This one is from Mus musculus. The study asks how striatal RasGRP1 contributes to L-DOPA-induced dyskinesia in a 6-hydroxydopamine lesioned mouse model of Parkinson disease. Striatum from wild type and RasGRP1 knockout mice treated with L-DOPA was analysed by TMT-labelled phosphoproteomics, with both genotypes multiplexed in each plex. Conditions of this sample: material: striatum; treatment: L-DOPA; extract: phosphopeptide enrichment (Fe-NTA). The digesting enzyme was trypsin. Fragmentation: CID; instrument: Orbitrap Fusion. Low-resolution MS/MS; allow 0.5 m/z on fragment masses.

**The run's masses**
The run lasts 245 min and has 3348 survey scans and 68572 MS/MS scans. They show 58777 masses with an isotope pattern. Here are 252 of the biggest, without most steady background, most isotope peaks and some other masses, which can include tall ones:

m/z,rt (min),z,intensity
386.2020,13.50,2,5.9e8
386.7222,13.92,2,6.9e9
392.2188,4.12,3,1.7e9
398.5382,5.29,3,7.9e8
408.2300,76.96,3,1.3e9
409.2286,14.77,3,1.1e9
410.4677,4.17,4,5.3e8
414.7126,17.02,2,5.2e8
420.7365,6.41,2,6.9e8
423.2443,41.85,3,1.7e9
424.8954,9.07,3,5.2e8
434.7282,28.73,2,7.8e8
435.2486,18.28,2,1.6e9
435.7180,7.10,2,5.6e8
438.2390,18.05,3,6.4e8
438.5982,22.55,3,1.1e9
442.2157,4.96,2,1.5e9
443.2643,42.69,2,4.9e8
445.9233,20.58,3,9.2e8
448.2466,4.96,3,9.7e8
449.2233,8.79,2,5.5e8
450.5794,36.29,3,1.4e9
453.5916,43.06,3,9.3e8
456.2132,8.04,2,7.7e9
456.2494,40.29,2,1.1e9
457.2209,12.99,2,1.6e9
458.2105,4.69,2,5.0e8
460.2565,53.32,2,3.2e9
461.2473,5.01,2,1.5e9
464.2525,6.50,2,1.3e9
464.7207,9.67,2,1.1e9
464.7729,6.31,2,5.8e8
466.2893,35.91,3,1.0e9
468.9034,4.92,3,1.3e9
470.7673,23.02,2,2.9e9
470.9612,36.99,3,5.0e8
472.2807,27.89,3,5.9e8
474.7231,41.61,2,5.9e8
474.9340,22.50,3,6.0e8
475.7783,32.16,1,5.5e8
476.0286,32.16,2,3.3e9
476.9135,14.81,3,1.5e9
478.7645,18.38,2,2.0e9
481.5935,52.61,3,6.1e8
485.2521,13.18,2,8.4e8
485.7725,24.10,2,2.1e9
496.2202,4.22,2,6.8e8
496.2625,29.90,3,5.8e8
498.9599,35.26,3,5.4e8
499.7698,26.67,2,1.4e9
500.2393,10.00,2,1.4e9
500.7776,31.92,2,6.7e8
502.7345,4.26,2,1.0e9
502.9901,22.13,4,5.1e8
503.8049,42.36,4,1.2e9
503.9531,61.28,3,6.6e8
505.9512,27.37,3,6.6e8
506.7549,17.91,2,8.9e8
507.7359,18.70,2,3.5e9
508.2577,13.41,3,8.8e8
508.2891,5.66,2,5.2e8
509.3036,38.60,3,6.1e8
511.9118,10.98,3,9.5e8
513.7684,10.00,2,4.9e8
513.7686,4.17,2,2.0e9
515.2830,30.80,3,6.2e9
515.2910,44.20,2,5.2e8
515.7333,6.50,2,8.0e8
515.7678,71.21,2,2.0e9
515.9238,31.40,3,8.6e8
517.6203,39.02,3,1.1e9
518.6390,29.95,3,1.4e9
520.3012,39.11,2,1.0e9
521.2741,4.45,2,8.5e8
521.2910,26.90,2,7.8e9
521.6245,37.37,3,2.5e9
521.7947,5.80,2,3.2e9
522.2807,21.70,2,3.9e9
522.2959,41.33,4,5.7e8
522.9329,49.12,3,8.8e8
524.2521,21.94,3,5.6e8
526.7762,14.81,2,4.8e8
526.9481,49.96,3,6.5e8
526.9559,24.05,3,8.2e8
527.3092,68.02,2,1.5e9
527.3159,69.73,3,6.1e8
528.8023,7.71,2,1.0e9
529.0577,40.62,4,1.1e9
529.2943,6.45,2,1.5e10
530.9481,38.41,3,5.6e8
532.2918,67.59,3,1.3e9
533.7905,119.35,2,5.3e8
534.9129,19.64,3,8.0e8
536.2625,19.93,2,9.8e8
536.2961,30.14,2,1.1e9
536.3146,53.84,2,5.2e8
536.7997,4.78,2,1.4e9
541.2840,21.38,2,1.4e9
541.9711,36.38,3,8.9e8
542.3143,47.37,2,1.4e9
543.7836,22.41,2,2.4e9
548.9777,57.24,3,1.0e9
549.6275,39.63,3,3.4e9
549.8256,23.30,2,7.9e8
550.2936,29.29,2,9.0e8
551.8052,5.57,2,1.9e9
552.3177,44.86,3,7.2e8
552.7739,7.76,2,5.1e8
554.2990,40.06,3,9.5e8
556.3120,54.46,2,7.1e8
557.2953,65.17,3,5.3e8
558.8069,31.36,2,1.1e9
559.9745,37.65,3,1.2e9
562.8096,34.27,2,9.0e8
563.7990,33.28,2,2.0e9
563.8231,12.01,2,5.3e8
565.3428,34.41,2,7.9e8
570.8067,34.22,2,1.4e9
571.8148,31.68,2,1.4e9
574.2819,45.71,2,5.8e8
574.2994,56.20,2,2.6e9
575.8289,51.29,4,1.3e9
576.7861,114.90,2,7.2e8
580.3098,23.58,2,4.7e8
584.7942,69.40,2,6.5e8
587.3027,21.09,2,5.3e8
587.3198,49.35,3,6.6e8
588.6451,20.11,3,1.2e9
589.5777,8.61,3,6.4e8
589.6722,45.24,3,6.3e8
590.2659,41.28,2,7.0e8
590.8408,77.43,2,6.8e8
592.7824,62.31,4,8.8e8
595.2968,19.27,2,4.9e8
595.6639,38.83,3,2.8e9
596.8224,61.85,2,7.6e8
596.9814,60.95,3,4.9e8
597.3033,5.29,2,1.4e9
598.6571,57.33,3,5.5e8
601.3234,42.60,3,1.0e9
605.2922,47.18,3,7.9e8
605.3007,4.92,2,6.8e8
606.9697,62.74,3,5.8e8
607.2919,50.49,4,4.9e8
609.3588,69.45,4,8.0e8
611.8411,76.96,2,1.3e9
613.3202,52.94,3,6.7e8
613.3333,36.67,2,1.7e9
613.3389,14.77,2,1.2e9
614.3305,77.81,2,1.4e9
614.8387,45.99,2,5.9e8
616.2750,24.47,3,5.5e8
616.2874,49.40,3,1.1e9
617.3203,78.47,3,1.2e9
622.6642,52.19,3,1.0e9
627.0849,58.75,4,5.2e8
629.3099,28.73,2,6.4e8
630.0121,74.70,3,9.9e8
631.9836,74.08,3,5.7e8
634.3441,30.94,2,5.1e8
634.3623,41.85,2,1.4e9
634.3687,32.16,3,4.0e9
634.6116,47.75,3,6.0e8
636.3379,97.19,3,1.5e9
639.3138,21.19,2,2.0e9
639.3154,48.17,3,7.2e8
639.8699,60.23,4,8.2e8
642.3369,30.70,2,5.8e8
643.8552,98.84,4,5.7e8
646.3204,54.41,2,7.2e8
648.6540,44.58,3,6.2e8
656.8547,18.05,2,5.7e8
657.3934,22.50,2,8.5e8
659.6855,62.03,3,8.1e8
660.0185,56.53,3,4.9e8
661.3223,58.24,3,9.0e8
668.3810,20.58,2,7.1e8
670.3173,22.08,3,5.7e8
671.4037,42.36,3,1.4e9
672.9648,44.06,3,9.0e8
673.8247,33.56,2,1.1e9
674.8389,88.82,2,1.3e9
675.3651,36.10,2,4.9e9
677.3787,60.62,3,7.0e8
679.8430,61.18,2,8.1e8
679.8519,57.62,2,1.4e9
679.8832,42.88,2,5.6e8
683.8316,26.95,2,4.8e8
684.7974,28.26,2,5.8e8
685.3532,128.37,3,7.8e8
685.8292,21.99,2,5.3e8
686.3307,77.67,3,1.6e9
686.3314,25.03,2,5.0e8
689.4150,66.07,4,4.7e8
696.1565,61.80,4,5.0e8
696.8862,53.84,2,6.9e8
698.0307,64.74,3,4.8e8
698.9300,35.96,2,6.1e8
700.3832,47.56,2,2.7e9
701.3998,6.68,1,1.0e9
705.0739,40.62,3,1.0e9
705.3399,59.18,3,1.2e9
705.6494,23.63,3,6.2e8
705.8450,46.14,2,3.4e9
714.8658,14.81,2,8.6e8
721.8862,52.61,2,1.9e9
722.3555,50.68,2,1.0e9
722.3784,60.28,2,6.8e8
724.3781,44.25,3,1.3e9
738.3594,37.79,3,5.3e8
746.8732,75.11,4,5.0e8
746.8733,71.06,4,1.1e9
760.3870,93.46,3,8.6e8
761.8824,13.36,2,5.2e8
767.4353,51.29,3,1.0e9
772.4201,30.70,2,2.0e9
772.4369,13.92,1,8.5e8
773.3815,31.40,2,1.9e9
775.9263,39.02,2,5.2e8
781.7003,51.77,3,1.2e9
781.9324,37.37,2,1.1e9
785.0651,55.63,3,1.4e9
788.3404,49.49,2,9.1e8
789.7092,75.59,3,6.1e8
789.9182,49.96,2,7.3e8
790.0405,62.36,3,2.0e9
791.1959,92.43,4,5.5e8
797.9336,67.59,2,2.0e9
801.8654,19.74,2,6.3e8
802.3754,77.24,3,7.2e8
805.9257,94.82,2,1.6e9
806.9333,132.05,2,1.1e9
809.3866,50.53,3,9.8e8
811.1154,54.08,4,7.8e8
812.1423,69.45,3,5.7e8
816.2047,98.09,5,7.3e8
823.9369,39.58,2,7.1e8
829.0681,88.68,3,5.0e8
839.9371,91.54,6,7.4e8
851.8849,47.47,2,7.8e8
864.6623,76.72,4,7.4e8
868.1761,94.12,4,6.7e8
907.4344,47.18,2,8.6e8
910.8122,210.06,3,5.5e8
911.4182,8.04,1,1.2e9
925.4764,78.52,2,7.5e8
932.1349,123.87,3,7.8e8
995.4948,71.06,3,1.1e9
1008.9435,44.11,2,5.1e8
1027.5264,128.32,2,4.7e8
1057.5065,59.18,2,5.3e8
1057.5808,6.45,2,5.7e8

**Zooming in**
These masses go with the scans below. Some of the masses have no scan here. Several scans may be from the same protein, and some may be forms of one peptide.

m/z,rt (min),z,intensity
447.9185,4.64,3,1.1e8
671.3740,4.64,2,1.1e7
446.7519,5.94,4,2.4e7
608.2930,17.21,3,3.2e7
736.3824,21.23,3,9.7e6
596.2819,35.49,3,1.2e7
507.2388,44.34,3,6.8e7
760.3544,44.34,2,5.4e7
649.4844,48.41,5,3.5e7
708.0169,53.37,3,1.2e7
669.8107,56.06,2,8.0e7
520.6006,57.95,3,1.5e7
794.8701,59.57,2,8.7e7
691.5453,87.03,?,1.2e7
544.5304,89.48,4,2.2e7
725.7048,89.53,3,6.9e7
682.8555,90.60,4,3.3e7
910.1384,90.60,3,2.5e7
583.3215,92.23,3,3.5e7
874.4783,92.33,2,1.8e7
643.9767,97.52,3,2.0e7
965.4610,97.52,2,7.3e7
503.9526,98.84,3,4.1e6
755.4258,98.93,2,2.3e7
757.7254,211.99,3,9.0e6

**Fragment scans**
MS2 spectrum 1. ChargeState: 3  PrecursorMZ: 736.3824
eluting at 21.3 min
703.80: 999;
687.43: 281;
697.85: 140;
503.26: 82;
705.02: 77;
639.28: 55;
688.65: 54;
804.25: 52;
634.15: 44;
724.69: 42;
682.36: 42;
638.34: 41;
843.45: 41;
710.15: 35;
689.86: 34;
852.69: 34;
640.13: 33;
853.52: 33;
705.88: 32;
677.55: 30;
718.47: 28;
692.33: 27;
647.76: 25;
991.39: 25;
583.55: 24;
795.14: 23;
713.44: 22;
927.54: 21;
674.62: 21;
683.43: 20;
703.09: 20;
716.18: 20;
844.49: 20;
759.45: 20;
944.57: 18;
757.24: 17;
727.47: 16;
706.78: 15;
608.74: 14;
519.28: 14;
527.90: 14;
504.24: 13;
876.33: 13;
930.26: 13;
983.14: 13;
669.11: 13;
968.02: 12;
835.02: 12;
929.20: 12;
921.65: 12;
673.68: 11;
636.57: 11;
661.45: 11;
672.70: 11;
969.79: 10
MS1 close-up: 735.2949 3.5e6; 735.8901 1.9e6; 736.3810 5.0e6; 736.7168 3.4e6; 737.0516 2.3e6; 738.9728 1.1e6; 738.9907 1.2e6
Annotated peaks: 503.26 y4, 843.45 y8, 583.55 b6-H3PO4++, 634.15 b7-H3PO4++, 682.36 b8-H3PO4++, 703.80 p-H3PO4+++, 504.24 y4 iso1, 844.49 y8 iso1
Best candidate: [TMT6plex]-RS[Phospho]HSK[TMT6plex]ETPGADTQVR
Estimated probability: 35%
Competing matches: [TMT6plex]-RSHS[Phospho]K[TMT6plex]ETPGADTQVR, probability 20%; [TMT6plex]-RSHSK[TMT6plex]ET[Phospho]PGADTQVR, probability 20%
The fragments leave the site open.
Protein: Voltage-dependent N-type calcium channel subunit alpha-1B (Cacna1b, O55017), if the peptide is right

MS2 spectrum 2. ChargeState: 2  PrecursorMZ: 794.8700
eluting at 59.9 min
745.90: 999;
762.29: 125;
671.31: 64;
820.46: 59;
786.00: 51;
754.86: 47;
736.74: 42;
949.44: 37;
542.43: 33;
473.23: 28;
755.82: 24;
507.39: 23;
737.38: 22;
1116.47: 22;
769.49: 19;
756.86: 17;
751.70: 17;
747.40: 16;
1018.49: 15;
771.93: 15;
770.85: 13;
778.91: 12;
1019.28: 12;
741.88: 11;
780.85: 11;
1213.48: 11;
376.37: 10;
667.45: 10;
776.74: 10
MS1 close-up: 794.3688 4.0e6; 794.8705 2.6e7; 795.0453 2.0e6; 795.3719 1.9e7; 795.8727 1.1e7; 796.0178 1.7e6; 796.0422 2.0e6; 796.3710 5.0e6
Annotated peaks: 507.39 y2 +MK[TMT6plex], 820.46 y5 +PSE, 949.44 y6 +E, 1116.47 y7 +S[Phospho], 473.23 b2 +[TMT6plex]-NE, 1213.48 b8, 1018.49 y7-H3PO4, 542.43 b3-H3PO4, 671.31 b4-H3PO4, 745.90 p-H3PO4++, 786.00 p-H2O++
Best candidate: [TMT6plex]-NES[Phospho]EPSEMK[TMT6plex]
Estimated probability: 99%
Protein: Rho GTPase-activating protein 32 (Arhgap32, Q811P8)

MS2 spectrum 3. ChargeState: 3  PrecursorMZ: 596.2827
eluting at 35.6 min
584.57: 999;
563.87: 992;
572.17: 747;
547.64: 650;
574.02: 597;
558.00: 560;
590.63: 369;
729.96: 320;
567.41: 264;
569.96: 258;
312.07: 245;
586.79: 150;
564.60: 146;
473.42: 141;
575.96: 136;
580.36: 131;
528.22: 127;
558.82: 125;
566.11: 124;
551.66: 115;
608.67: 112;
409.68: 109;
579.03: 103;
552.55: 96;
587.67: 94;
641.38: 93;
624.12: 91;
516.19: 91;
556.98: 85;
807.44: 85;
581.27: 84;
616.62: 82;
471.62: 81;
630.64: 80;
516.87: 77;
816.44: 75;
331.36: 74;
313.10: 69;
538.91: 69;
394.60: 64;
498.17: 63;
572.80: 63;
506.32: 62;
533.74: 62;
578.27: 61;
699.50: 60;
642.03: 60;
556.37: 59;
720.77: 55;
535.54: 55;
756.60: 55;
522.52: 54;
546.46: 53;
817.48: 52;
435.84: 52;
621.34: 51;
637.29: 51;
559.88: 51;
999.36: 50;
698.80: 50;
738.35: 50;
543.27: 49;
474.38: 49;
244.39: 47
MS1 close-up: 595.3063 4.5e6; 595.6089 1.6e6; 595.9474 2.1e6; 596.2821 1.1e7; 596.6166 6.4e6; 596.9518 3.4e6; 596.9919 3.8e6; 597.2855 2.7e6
Annotated peaks: 312.07 y2 +HR, 528.22 y4 +SE, 641.38 y5 +I, 999.36 y7 +Y[Phospho]D, 516.19 b6++, 574.02 b7++ +D, 630.64 b8++ +I, 590.63 p-H2O+++
Best candidate: [TMT6plex]-RESSVY[Phospho]DISEHR
Estimated probability: 90%
Protein: Glutamate receptor ionotropic, NMDA 2B (Grin2b, Q01097)

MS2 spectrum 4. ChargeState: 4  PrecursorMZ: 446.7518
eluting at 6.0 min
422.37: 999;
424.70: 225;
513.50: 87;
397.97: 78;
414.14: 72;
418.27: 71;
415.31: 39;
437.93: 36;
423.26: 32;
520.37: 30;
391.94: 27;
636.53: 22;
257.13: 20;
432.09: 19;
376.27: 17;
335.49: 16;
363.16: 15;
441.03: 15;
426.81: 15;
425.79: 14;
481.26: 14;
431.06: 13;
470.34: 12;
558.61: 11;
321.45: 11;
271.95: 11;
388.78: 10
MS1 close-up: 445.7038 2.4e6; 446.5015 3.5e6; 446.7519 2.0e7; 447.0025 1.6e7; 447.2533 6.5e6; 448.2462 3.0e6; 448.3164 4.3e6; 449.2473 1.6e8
Annotated peaks: 513.50 y2 +HK[TMT6plex], 257.13 y2++, 636.53 b8++, 424.70 b8+++, 397.97 y5-H3PO4++, 422.37 p-H3PO4++++
Best candidate: [TMT6plex]-RRPPRS[Phospho]PDHK[TMT6plex]
Estimated probability: 98%
Protein: Glutamate receptor ionotropic, NMDA 2B (Grin2b, Q01097)

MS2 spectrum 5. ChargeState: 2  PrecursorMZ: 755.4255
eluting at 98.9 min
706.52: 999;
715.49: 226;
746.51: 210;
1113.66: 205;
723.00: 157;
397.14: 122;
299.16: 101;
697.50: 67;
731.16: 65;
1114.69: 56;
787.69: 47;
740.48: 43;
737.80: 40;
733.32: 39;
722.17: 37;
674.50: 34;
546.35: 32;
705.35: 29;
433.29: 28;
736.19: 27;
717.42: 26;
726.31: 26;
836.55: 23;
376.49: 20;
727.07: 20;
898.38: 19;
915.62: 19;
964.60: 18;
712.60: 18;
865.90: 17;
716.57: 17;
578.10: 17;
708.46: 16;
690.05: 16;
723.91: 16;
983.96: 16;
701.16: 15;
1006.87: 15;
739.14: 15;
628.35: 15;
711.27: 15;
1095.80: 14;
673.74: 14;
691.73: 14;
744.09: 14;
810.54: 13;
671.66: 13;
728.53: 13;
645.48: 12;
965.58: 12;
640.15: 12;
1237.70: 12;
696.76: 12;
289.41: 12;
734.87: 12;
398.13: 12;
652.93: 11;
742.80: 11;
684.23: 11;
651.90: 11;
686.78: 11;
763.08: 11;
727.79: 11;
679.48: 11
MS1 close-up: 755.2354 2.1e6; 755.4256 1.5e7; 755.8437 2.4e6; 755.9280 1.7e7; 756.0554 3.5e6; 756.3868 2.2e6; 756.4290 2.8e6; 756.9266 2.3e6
Annotated peaks: 433.29 y2 +GK[TMT6plex], 546.35 y3 +L, 674.50 y4 +Q, 787.69 y5 +L, 1113.66 y8 +PTQ, 397.14 b1 +[TMT6plex]-S[Phospho], 723.00 b4 +PTQ, 836.55 b5 +L, 705.35 b4-H2O, 706.52 p-H3PO4++, 746.51 p-H2O++, 398.13 b1 iso1, 723.91 b4 iso1, 1114.69 y8 iso1
Best candidate: [TMT6plex]-S[Phospho]PTQLQLGK[TMT6plex]
Estimated probability: 99%
Protein: Rho GTPase-activating protein 32 (Arhgap32, Q811P8)

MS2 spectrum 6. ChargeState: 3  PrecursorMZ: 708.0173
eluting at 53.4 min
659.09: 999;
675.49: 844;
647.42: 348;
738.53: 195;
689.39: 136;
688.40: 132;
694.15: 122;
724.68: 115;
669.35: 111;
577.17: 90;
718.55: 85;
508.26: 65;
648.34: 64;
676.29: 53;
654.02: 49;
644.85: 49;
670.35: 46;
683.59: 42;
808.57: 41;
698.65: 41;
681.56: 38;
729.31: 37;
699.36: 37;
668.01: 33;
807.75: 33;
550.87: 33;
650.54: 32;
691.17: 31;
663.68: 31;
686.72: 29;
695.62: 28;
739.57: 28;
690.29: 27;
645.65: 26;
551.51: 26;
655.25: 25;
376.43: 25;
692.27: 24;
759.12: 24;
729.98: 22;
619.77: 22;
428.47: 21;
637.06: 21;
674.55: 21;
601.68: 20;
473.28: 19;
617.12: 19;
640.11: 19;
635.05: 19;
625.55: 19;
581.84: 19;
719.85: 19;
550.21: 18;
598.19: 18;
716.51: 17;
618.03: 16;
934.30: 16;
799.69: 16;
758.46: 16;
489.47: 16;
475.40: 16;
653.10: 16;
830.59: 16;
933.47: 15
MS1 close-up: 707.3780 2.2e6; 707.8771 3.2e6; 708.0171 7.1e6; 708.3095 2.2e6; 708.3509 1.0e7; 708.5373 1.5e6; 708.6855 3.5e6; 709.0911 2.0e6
Annotated peaks: 376.43 y1 +K[TMT6plex], 647.42 y4 +PSS, 718.55 y5 +A, 550.87 y9++, 724.68 y12++ +PLH, 508.26 b2 +[TMT6plex]-YD, 738.53 b11++, 759.12 y13-H3PO4++, 654.02 b10-H3PO4++, 694.15 b10-H2O++, 689.39 b11-H3PO4++, 577.17 b3-H3PO4 or b14-H2O+++, 675.49 p-H3PO4+++, 648.34 y4 iso1
Best candidate: [TMT6plex]-YDS[Phospho]PLHSASHAPSSK[TMT6plex]
Estimated probability: 90%
Competing matches: [TMT6plex]-YDSPLHSAS[Phospho]HAPSSK[TMT6plex], probability 5%
The fragments leave the site open.
Protein: Actin-binding LIM protein 1 (Ablim1, Q8K4G5)

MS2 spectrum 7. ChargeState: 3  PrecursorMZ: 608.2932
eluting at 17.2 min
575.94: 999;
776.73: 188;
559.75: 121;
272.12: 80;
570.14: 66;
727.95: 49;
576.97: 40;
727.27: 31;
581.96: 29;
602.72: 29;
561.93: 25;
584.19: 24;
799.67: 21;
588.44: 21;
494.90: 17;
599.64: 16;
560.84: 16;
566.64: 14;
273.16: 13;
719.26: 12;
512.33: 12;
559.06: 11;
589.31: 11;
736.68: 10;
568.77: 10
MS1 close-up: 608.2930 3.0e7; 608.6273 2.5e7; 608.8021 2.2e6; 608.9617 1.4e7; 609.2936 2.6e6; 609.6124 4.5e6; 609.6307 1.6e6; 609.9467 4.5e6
Annotated peaks: 272.12 y2 +PR, 776.73 b11++, 512.33 b3-H3PO4, 727.27 b11-H3PO4++, 575.94 p-H3PO4+++
Best candidate: [TMT6plex]-RGS[Phospho]PEEATEREPR
Estimated probability: 80%
Competing matches: [TMT6plex]-RGSPEEAT[Phospho]EREPR, probability 10%
The fragments leave the site open.
Protein: Voltage-dependent N-type calcium channel subunit alpha-1B (Cacna1b, O55017)

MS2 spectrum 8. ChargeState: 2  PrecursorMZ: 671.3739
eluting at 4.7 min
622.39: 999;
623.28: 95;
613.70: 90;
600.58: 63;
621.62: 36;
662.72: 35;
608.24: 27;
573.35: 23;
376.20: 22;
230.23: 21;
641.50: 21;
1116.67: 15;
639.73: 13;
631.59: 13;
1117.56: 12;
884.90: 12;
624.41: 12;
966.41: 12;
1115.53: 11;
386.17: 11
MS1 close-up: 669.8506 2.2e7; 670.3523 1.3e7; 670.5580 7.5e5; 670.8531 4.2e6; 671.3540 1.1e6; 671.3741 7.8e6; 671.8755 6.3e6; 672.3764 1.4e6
Annotated peaks: 376.20 y1 +K[TMT6plex], 386.17 b1 +[TMT6plex]-R, 966.41 b6, 622.39 p-H3PO4++
Best candidate: [TMT6plex]-RRAEGS[Phospho]K[TMT6plex]
Estimated probability: 95%
Protein: RIKEN cDNA 4930407I10 gene (4930407I10Rik, D3Z5T8)

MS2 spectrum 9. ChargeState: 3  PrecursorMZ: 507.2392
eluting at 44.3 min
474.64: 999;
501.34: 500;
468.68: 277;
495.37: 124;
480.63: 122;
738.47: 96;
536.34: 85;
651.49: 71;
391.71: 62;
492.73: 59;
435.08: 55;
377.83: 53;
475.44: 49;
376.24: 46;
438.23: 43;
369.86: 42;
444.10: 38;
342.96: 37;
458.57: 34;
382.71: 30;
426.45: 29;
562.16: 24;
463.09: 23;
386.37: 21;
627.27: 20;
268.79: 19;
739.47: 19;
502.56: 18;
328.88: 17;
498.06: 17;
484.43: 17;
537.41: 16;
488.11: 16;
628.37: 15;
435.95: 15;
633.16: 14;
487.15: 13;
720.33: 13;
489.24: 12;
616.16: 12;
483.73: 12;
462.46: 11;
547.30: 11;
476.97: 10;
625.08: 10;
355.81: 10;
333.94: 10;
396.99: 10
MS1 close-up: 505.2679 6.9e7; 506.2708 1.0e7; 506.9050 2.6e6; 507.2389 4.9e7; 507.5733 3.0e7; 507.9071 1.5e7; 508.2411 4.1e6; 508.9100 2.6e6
Annotated peaks: 376.24 y1 +K[TMT6plex], 536.34 y2 +C[Carbamidomethyl], 651.49 y3 +D, 738.47 y4 +S, 369.86 y4++, 438.23 y5++ +H, 391.71 b4++, 492.73 b6++ +SD, 480.63 y6-NH3++, 342.96 b4-H3PO4++, 386.37 b5-H3PO4++, 444.10 b6-H3PO4++, 474.64 p-H3PO4+++, 501.34 p-H2O+++, 537.41 y2 iso1, 739.47 y4 iso1
Best candidate: [TMT6plex]-S[Phospho]FTHSDC[Carbamidomethyl]K[TMT6plex]
Estimated probability: 95%
Protein: Glutamate receptor ionotropic, NMDA 2B (Grin2b, Q01097)

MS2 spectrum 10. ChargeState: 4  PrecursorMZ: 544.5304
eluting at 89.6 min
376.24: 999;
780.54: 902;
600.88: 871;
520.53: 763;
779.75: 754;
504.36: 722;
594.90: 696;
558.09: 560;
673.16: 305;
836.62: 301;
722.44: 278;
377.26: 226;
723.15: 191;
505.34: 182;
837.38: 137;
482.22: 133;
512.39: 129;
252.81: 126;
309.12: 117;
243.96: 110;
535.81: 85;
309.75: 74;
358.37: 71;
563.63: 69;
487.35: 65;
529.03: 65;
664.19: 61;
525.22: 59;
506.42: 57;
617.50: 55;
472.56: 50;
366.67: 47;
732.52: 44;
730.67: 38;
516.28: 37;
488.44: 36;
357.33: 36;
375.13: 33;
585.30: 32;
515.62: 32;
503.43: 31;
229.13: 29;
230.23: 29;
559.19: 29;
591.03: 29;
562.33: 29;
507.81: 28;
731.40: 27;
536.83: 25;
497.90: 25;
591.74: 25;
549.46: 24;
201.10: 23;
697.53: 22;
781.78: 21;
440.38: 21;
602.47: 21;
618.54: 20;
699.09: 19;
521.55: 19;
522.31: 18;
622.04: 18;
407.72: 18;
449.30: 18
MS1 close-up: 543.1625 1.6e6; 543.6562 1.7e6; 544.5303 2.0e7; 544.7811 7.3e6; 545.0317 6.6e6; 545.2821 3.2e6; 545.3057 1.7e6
Annotated peaks: 376.24 y1 +K[TMT6plex], 504.36 y2 +Q, 252.81 y2++, 617.50 y3 +L, 309.12 y3++, 732.52 y4 +D, 673.16 b8++, 722.44 b9++ +V, 779.75 b10++ +D, 520.53 b10+++, 836.62 b11++ +L, 558.09 b11+++, 600.88 b12+++ +Q, 487.35 y2-NH3, 482.22 b9+++ or b5-H2O++, 377.26 y1 iso1, 505.34 y2 iso1, 618.54 y3 iso1
Best candidate: [TMT6plex]-RQHSY[Phospho]DTFVDLQK[TMT6plex]
Estimated probability: 60%
Competing matches: [TMT6plex]-RQHSYDT[Phospho]FVDLQK[TMT6plex], probability 25%; [TMT6plex]-RQHS[Phospho]YDTFVDLQK[TMT6plex], probability 5%
The fragments leave the site open.
Protein: Glutamate receptor ionotropic, NMDA 2B (Grin2b, Q01097)

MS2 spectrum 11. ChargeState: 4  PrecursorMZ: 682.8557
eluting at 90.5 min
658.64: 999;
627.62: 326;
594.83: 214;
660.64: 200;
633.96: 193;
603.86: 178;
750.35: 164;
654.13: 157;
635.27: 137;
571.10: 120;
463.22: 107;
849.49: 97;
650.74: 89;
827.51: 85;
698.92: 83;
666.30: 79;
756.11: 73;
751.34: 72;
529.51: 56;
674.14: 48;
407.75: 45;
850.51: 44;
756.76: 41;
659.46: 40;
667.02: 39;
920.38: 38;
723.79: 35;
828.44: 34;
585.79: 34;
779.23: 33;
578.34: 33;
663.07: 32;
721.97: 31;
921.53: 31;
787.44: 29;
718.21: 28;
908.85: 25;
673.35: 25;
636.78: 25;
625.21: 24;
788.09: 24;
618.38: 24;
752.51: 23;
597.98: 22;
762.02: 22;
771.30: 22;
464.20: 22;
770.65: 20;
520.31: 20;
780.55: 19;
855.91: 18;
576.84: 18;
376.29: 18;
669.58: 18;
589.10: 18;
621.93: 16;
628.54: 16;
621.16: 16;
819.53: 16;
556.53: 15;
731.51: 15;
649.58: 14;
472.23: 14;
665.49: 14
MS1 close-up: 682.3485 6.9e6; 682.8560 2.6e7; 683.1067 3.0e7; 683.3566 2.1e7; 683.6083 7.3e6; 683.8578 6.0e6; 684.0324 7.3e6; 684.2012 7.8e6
Annotated peaks: 463.22 y2 +SK[TMT6plex], 578.34 y3 +D, 635.27 y4 +G, 750.35 y5 +D, 849.49 y6 +V, 920.38 y7 +A, 603.86 b12+++, 627.62 b13+++ +A, 660.64 b14+++ +V, 698.92 b15+++ +D, 407.75 b4-H3PO4++, 636.78 b8-H3PO4++, 787.44 b11-H3PO4++, 827.51 b11-H2O++, 571.10 b12-H3PO4+++, 594.83 b13-H3PO4+++, 658.64 p-H3PO4++++, 464.20 y2 iso1, 751.34 y5 iso1, 850.51 y6 iso1
Best candidate: [TMT6plex]-SAK[TMT6plex]S[Phospho]EESLTSLHAVDGDSK[TMT6plex]
Estimated probability: 40%
Competing matches: [TMT6plex]-S[Phospho]AK[TMT6plex]SEESLTSLHAVDGDSK[TMT6plex], probability 30%; [TMT6plex]-SAK[TMT6plex]SEESLTS[Phospho]LHAVDGDSK[TMT6plex], probability 15%; [TMT6plex]-SAK[TMT6plex]SEES[Phospho]LTSLHAVDGDSK[TMT6plex], probability 10%
The fragments leave the site open.
Protein: Rho GTPase-activating protein 32 (Arhgap32, Q811P8)

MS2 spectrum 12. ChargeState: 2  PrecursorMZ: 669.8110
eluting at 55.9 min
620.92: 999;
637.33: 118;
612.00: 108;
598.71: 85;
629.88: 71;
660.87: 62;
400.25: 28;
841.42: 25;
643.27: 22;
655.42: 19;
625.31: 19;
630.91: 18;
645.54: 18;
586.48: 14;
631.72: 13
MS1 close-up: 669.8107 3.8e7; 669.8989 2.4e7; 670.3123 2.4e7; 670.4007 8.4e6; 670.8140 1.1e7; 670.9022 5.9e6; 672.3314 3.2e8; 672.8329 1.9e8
Annotated peaks: 841.42 y7, 400.25 b2-H3PO4, 620.92 p-H3PO4++, 660.87 p-H2O++
Best candidate: [TMT6plex]-TS[Phospho]SESIYSR
Estimated probability: 40%
Competing matches: [TMT6plex]-T[Phospho]SSESIYSR, probability 10%
The fragments leave the site open.
Protein: Actin-binding LIM protein 1 (Ablim1, Q8K4G5), if the peptide is right

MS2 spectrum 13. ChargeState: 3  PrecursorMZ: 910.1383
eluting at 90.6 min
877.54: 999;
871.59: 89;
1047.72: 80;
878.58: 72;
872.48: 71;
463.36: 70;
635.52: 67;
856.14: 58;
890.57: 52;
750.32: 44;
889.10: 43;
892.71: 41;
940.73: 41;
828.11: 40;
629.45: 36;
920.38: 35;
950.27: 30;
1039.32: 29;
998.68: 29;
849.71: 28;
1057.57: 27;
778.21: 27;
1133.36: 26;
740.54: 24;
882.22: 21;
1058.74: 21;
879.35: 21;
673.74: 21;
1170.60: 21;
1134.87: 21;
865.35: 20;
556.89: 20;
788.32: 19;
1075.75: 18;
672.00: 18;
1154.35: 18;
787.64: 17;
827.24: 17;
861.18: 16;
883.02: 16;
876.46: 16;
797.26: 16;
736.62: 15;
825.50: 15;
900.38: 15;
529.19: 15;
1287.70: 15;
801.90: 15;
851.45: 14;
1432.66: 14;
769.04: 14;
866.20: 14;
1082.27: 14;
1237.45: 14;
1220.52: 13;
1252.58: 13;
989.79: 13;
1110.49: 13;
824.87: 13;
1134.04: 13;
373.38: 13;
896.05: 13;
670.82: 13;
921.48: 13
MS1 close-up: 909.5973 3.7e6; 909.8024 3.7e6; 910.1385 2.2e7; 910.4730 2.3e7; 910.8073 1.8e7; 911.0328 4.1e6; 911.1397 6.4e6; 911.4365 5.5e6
Annotated peaks: 463.36 y2 +SK[TMT6plex], 635.52 y4 +GD, 750.32 y5 +D, 920.38 y7 +AV, 1057.57 y8 +H, 1170.60 y9 +L, 1047.72 b15++, 856.14 b12-H3PO4++, 998.68 b15-H3PO4++, 877.54 p-H3PO4+++, 921.48 y7 iso1, 1058.74 y8 iso1
Best candidate: [TMT6plex]-SAK[TMT6plex]SEESLT[Phospho]SLHAVDGDSK[TMT6plex]
Estimated probability: 30%
Competing matches: [TMT6plex]-SAK[TMT6plex]SEES[Phospho]LTSLHAVDGDSK[TMT6plex], probability 20%; [TMT6plex]-SAK[TMT6plex]S[Phospho]EESLTSLHAVDGDSK[TMT6plex], probability 15%; [TMT6plex]-S[Phospho]AK[TMT6plex]SEESLTSLHAVDGDSK[TMT6plex], probability 15%
The fragments leave the site open.
Protein: Rho GTPase-activating protein 32 (Arhgap32, Q811P8)

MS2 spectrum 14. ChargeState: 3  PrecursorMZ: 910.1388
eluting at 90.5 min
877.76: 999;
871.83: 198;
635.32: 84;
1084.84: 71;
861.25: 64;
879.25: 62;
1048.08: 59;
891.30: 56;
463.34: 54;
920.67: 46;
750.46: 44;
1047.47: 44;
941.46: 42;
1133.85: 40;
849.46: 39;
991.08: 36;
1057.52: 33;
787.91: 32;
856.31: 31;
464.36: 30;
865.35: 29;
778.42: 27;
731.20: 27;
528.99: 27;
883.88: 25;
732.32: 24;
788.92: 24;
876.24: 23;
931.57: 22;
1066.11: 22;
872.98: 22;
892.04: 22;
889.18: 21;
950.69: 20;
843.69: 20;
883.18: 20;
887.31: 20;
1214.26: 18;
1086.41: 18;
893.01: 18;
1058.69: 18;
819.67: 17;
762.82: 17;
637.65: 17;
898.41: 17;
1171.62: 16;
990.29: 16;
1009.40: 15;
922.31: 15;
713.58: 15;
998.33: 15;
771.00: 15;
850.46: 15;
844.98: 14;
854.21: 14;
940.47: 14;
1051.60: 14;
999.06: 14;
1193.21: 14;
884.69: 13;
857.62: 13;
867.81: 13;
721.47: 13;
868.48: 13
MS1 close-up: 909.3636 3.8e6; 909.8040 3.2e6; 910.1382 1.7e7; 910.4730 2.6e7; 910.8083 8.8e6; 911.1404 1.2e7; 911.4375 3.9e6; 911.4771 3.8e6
Annotated peaks: 463.34 y2 +SK[TMT6plex], 635.32 y4 +GD, 750.46 y5 +D, 849.46 y6 +V, 920.67 y7 +A, 1057.52 y8 +H, 1047.47 b15++, 1133.85 b17++ +GD, 731.20 b10-H3PO4++, 856.31 b12-H3PO4++, 1084.84 b17-H3PO4++, 877.76 p-H3PO4+++, 850.46 y6 iso1, 1058.69 y8 iso1
Best candidate: [TMT6plex]-SAK[TMT6plex]SEES[Phospho]LTSLHAVDGDSK[TMT6plex]
Estimated probability: 35%
Competing matches: [TMT6plex]-SAK[TMT6plex]SEESLTS[Phospho]LHAVDGDSK[TMT6plex], probability 35%; [TMT6plex]-SAK[TMT6plex]SEESLT[Phospho]SLHAVDGDSK[TMT6plex], probability 20%
The fragments leave the site open.
Protein: Rho GTPase-activating protein 32 (Arhgap32, Q811P8)

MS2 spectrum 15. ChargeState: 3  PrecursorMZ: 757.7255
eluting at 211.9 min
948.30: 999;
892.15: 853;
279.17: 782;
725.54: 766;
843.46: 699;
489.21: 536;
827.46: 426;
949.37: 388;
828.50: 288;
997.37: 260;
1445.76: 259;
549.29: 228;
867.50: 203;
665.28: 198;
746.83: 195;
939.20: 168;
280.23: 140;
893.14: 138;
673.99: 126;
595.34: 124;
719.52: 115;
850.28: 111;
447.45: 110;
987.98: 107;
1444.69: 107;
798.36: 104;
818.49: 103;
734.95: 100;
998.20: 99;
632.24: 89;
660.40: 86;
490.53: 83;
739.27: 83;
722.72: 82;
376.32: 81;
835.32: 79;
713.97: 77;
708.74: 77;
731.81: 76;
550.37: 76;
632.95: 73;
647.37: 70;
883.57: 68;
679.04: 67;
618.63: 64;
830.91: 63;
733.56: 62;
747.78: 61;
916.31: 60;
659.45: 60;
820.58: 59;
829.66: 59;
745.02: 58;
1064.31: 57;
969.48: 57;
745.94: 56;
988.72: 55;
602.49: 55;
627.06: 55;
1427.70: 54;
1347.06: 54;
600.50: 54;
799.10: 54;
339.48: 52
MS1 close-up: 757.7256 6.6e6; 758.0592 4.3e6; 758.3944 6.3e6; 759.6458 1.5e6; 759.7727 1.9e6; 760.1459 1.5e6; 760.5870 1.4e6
Annotated peaks: 376.32 y1 +K[TMT6plex], 489.21 y2 +L, 850.28 y13++, 916.31 b9, 892.15 b16++, 948.30 b17++ +L, 600.50 y3-NH3, 665.28 b13-H3PO4++, 1427.70 b14-H3PO4, 725.54 p-H3PO4+++
Best candidate: [Acetyl]-M[Oxidation]SS[Phospho]GASVSALQRLVEQLK[TMT6plex]
Estimated probability: 65%
Competing matches: [Acetyl]-M[Oxidation]SSGAS[Phospho]VSALQRLVEQLK[TMT6plex], probability 15%; [Acetyl]-M[Oxidation]S[Phospho]SGASVSALQRLVEQLK[TMT6plex], probability 15%; [Acetyl]-M[Oxidation]SSGASVS[Phospho]ALQRLVEQLK[TMT6plex], probability 5%
The fragments leave the site open.
Protein: Guanine nucleotide-binding protein G(I)/G(S)/G(O) subunit gamma-10 (Gng10, Q9CXP8)

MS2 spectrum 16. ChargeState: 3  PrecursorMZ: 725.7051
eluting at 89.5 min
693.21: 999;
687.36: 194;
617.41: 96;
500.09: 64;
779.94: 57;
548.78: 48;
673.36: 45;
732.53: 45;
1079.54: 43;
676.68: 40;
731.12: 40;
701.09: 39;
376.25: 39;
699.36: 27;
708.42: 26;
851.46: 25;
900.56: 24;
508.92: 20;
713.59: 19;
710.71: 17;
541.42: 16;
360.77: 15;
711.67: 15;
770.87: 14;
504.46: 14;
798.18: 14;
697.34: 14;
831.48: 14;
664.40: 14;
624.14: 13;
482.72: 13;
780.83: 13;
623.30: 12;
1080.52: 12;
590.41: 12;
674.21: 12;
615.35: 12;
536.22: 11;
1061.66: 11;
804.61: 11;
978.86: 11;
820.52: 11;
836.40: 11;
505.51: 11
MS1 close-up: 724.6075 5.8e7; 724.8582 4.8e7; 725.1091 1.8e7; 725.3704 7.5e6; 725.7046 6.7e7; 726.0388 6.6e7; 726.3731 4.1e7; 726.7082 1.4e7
Annotated peaks: 376.25 y1 +K[TMT6plex], 617.41 y3 +LQ, 732.53 y4 +D, 779.94 b10++, 900.56 b12++ +LQ, 500.09 b6-H3PO4++, 673.36 b9-H3PO4++, 731.12 b10-H3PO4++, 851.46 b12-H3PO4++, 693.21 p-H3PO4+++
Best candidate: [TMT6plex]-RQHS[Phospho]YDTFVDLQK[TMT6plex]
Estimated probability: 98%
Protein: Glutamate receptor ionotropic, NMDA 2B (Grin2b, Q01097)

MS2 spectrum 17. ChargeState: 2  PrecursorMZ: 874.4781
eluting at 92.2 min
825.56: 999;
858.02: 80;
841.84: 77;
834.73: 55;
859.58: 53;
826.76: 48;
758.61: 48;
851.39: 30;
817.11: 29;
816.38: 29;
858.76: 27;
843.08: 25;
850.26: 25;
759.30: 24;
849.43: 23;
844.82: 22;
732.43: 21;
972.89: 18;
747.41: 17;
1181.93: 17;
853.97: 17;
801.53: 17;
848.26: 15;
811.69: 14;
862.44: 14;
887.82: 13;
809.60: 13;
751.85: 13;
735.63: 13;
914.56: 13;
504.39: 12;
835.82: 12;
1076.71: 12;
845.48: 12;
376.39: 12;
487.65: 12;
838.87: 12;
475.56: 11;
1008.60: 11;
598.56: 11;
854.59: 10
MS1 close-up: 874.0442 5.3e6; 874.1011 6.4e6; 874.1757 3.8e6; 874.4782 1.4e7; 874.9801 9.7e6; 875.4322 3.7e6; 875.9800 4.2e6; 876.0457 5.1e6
Annotated peaks: 816.38 b5-NH3, 849.43 b6-H3PO4, 825.56 p-H3PO4++
Best candidate: [TMT6plex]-GLS[Phospho]EHNALLQK[TMT6plex]
Estimated probability: 99%
Protein: Voltage-dependent N-type calcium channel subunit alpha-1B (Cacna1b, O55017)

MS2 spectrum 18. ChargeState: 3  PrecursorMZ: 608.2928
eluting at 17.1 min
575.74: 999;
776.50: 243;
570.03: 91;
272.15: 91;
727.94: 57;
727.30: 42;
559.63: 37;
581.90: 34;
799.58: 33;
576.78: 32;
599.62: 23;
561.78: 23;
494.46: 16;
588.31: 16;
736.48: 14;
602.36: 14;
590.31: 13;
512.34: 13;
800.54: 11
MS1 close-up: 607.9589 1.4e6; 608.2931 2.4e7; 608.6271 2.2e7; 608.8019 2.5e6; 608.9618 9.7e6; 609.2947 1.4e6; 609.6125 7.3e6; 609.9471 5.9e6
Annotated peaks: 272.15 y2 +PR, 776.50 b11++, 512.34 b3-H3PO4, 727.30 b11-H3PO4++, 575.74 p-H3PO4+++
Best candidate: [TMT6plex]-RGS[Phospho]PEEATEREPR
Estimated probability: 85%
Competing matches: [TMT6plex]-RGSPEEAT[Phospho]EREPR, probability 5%
The fragments leave the site open.
Protein: Voltage-dependent N-type calcium channel subunit alpha-1B (Cacna1b, O55017)

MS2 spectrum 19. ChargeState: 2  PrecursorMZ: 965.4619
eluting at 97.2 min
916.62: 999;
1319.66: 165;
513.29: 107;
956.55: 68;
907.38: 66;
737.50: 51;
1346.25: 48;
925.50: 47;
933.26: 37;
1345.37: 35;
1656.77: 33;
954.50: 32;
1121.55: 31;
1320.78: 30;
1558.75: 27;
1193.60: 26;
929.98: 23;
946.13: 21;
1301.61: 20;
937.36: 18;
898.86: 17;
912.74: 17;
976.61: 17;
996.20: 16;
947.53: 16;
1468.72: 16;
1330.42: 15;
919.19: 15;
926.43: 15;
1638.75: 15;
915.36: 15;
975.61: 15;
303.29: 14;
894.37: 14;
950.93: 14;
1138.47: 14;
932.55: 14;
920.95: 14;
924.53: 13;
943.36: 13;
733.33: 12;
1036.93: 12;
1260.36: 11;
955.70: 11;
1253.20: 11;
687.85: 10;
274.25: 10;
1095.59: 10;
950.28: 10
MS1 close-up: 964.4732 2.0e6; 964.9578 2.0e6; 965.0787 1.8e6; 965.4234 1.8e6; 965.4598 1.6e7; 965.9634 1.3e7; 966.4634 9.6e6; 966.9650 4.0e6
Annotated peaks: 274.25 y2 +VR, 737.50 y6, 1121.55 y10, 1319.66 y12 +PT, 1193.60 b9, 1656.77 b13, 513.29 b3-H3PO4, 1095.59 b9-H3PO4, 1558.75 b13-H3PO4, 916.62 p-H3PO4++, 956.55 p-H2O++, 1320.78 y12 iso1
Best candidate: [TMT6plex]-TLS[Phospho]PTPSAEGYQDVR
Estimated probability: 85%
Protein: Actin-binding LIM protein 1 (Ablim1, Q8K4G5)

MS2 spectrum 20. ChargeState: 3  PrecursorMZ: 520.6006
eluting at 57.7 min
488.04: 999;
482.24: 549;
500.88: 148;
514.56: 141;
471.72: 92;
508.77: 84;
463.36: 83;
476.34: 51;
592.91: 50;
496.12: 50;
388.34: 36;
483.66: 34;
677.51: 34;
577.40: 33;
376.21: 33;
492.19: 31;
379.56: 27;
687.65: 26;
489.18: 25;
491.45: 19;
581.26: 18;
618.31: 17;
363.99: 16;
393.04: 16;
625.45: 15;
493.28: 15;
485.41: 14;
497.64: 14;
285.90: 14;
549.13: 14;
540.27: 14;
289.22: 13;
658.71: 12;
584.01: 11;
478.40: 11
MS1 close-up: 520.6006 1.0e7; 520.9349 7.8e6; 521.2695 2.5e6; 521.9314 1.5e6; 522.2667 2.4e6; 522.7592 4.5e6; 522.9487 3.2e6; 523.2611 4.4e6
Annotated peaks: 376.21 y1 +K[TMT6plex], 463.36 y2 +S, 577.40 y3 +N, 388.34 y5++ +PT, 471.72 y6++ +S[Phospho], 492.19 b6++, 592.91 b8++ +NS, 488.04 p-H3PO4+++, 514.56 p-H2O+++
Best candidate: [TMT6plex]-YPQS[Phospho]PTNSK[TMT6plex]
Estimated probability: 95%
Protein: Glutamate receptor ionotropic, NMDA 2B (Grin2b, Q01097)

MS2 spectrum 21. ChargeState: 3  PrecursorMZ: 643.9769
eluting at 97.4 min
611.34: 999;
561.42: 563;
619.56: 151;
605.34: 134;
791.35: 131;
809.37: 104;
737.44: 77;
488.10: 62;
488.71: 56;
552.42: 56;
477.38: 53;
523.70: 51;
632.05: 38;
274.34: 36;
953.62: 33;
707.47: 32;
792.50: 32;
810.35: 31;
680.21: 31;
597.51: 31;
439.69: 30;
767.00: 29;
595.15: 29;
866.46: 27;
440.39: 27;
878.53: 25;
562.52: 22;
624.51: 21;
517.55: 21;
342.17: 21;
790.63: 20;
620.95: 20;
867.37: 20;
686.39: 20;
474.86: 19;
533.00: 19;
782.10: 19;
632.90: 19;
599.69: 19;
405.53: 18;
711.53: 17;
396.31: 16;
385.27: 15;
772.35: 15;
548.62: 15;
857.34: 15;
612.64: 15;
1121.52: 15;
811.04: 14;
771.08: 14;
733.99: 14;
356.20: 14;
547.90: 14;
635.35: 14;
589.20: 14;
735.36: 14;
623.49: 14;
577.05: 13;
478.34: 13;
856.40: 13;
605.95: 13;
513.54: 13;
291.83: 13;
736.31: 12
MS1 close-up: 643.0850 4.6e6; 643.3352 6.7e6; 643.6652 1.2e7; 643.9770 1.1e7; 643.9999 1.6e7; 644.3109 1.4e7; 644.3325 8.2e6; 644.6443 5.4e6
Annotated peaks: 274.34 y2 +VR, 737.44 y6, 866.46 y7 +E, 561.42 y10++ +PSA, 809.37 b5, 597.51 b9++, 707.47 b11++ +GY, 552.42 y10-H2O++, 791.35 b5-H2O or y14-H2O++, 810.35 b5 iso1, 867.37 y7 iso1
Best candidate: [TMT6plex]-TLS[Phospho]PTPSAEGYQDVR
Estimated probability: 90%
Competing matches: [TMT6plex]-T[Phospho]LSPTPSAEGYQDVR, probability 5%
The fragments leave the site open.
Protein: Actin-binding LIM protein 1 (Ablim1, Q8K4G5)

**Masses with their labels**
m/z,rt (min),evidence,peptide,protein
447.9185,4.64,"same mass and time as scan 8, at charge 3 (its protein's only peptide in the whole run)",[TMT6plex]-RRAEGS[Phospho]K[TMT6plex],RIKEN cDNA 4930407I10 gene (D3Z5T8) (rests on one peptide)
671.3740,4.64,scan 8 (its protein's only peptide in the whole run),[TMT6plex]-RRAEGS[Phospho]K[TMT6plex],RIKEN cDNA 4930407I10 gene (D3Z5T8) (rests on one peptide)
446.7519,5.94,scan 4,[TMT6plex]-RRPPRS[Phospho]PDHK[TMT6plex],Grin2b
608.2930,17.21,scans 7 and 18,[TMT6plex]-RGS[Phospho]PEEATEREPR (site uncertain),Cacna1b
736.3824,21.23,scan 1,[TMT6plex]-RS[Phospho]HSK[TMT6plex]ETPGADTQVR (only a guess),"Cacna1b, if the peptide is right"
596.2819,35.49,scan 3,[TMT6plex]-RESSVY[Phospho]DISEHR,Grin2b
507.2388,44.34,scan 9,[TMT6plex]-S[Phospho]FTHSDC[Carbamidomethyl]K[TMT6plex],Grin2b
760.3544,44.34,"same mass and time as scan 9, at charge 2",[TMT6plex]-S[Phospho]FTHSDC[Carbamidomethyl]K[TMT6plex],Grin2b
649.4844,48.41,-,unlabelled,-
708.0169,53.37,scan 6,[TMT6plex]-YDS[Phospho]PLHSASHAPSSK[TMT6plex] (site uncertain),Ablim1
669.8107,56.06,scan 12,[TMT6plex]-TS[Phospho]SESIYSR (only a guess),"Ablim1, if the peptide is right"
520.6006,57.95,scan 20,[TMT6plex]-YPQS[Phospho]PTNSK[TMT6plex],Grin2b
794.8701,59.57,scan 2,[TMT6plex]-NES[Phospho]EPSEMK[TMT6plex],Arhgap32
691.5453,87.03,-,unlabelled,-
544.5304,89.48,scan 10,[TMT6plex]-RQHSY[Phospho]DTFVDLQK[TMT6plex] (site uncertain),Grin2b
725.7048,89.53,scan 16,[TMT6plex]-RQHS[Phospho]YDTFVDLQK[TMT6plex],Grin2b
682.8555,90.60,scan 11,[TMT6plex]-SAK[TMT6plex]S[Phospho]EESLTSLHAVDGDSK[TMT6plex] (site uncertain),Arhgap32
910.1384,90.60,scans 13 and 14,[TMT6plex]-SAK[TMT6plex]SEES[Phospho]LTSLHAVDGDSK[TMT6plex] (site uncertain),Arhgap32
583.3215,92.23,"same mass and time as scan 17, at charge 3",[TMT6plex]-GLS[Phospho]EHNALLQK[TMT6plex],Cacna1b
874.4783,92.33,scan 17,[TMT6plex]-GLS[Phospho]EHNALLQK[TMT6plex],Cacna1b
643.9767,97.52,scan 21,[TMT6plex]-TLS[Phospho]PTPSAEGYQDVR (site uncertain),Ablim1
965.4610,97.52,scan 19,[TMT6plex]-TLS[Phospho]PTPSAEGYQDVR,Ablim1
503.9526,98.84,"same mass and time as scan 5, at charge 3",[TMT6plex]-S[Phospho]PTQLQLGK[TMT6plex],Arhgap32
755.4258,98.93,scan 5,[TMT6plex]-S[Phospho]PTQLQLGK[TMT6plex],Arhgap32
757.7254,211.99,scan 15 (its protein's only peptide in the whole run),[Acetyl]-M[Oxidation]SS[Phospho]GASVSALQRLVEQLK[TMT6plex] (site uncertain),Gng10 (rests on one peptide)

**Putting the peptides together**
- Scans 2, 5, 11, 13 and 14: 3 peptides of Rho GTPase-activating protein 32 (Arhgap32, Q811P8). These scans cover residues 680-688, 703-721 and 952-960 of its 2089 residues.
- Scans 3, 4, 9, 10, 16 and 20: 5 peptides of Glutamate receptor ionotropic, NMDA 2B (Grin2b, Q01097). These scans cover residues 927-938, 940-947, 1111-1120, 1281-1289 and 1300-1312 of its 1482 residues.
- Scans 6, 19 and 21: 2 peptides of Actin-binding LIM protein 1 (Ablim1, Q8K4G5). These scans cover residues 473-487 and 721-735 of its 861 residues. Scan 12 may belong here too.
- Scans 7, 17 and 18: 2 peptides of Voltage-dependent N-type calcium channel subunit alpha-1B (Cacna1b, O55017). These scans cover residues 913-925 and 2219-2229 of its 2327 residues. Scan 1 may belong here too.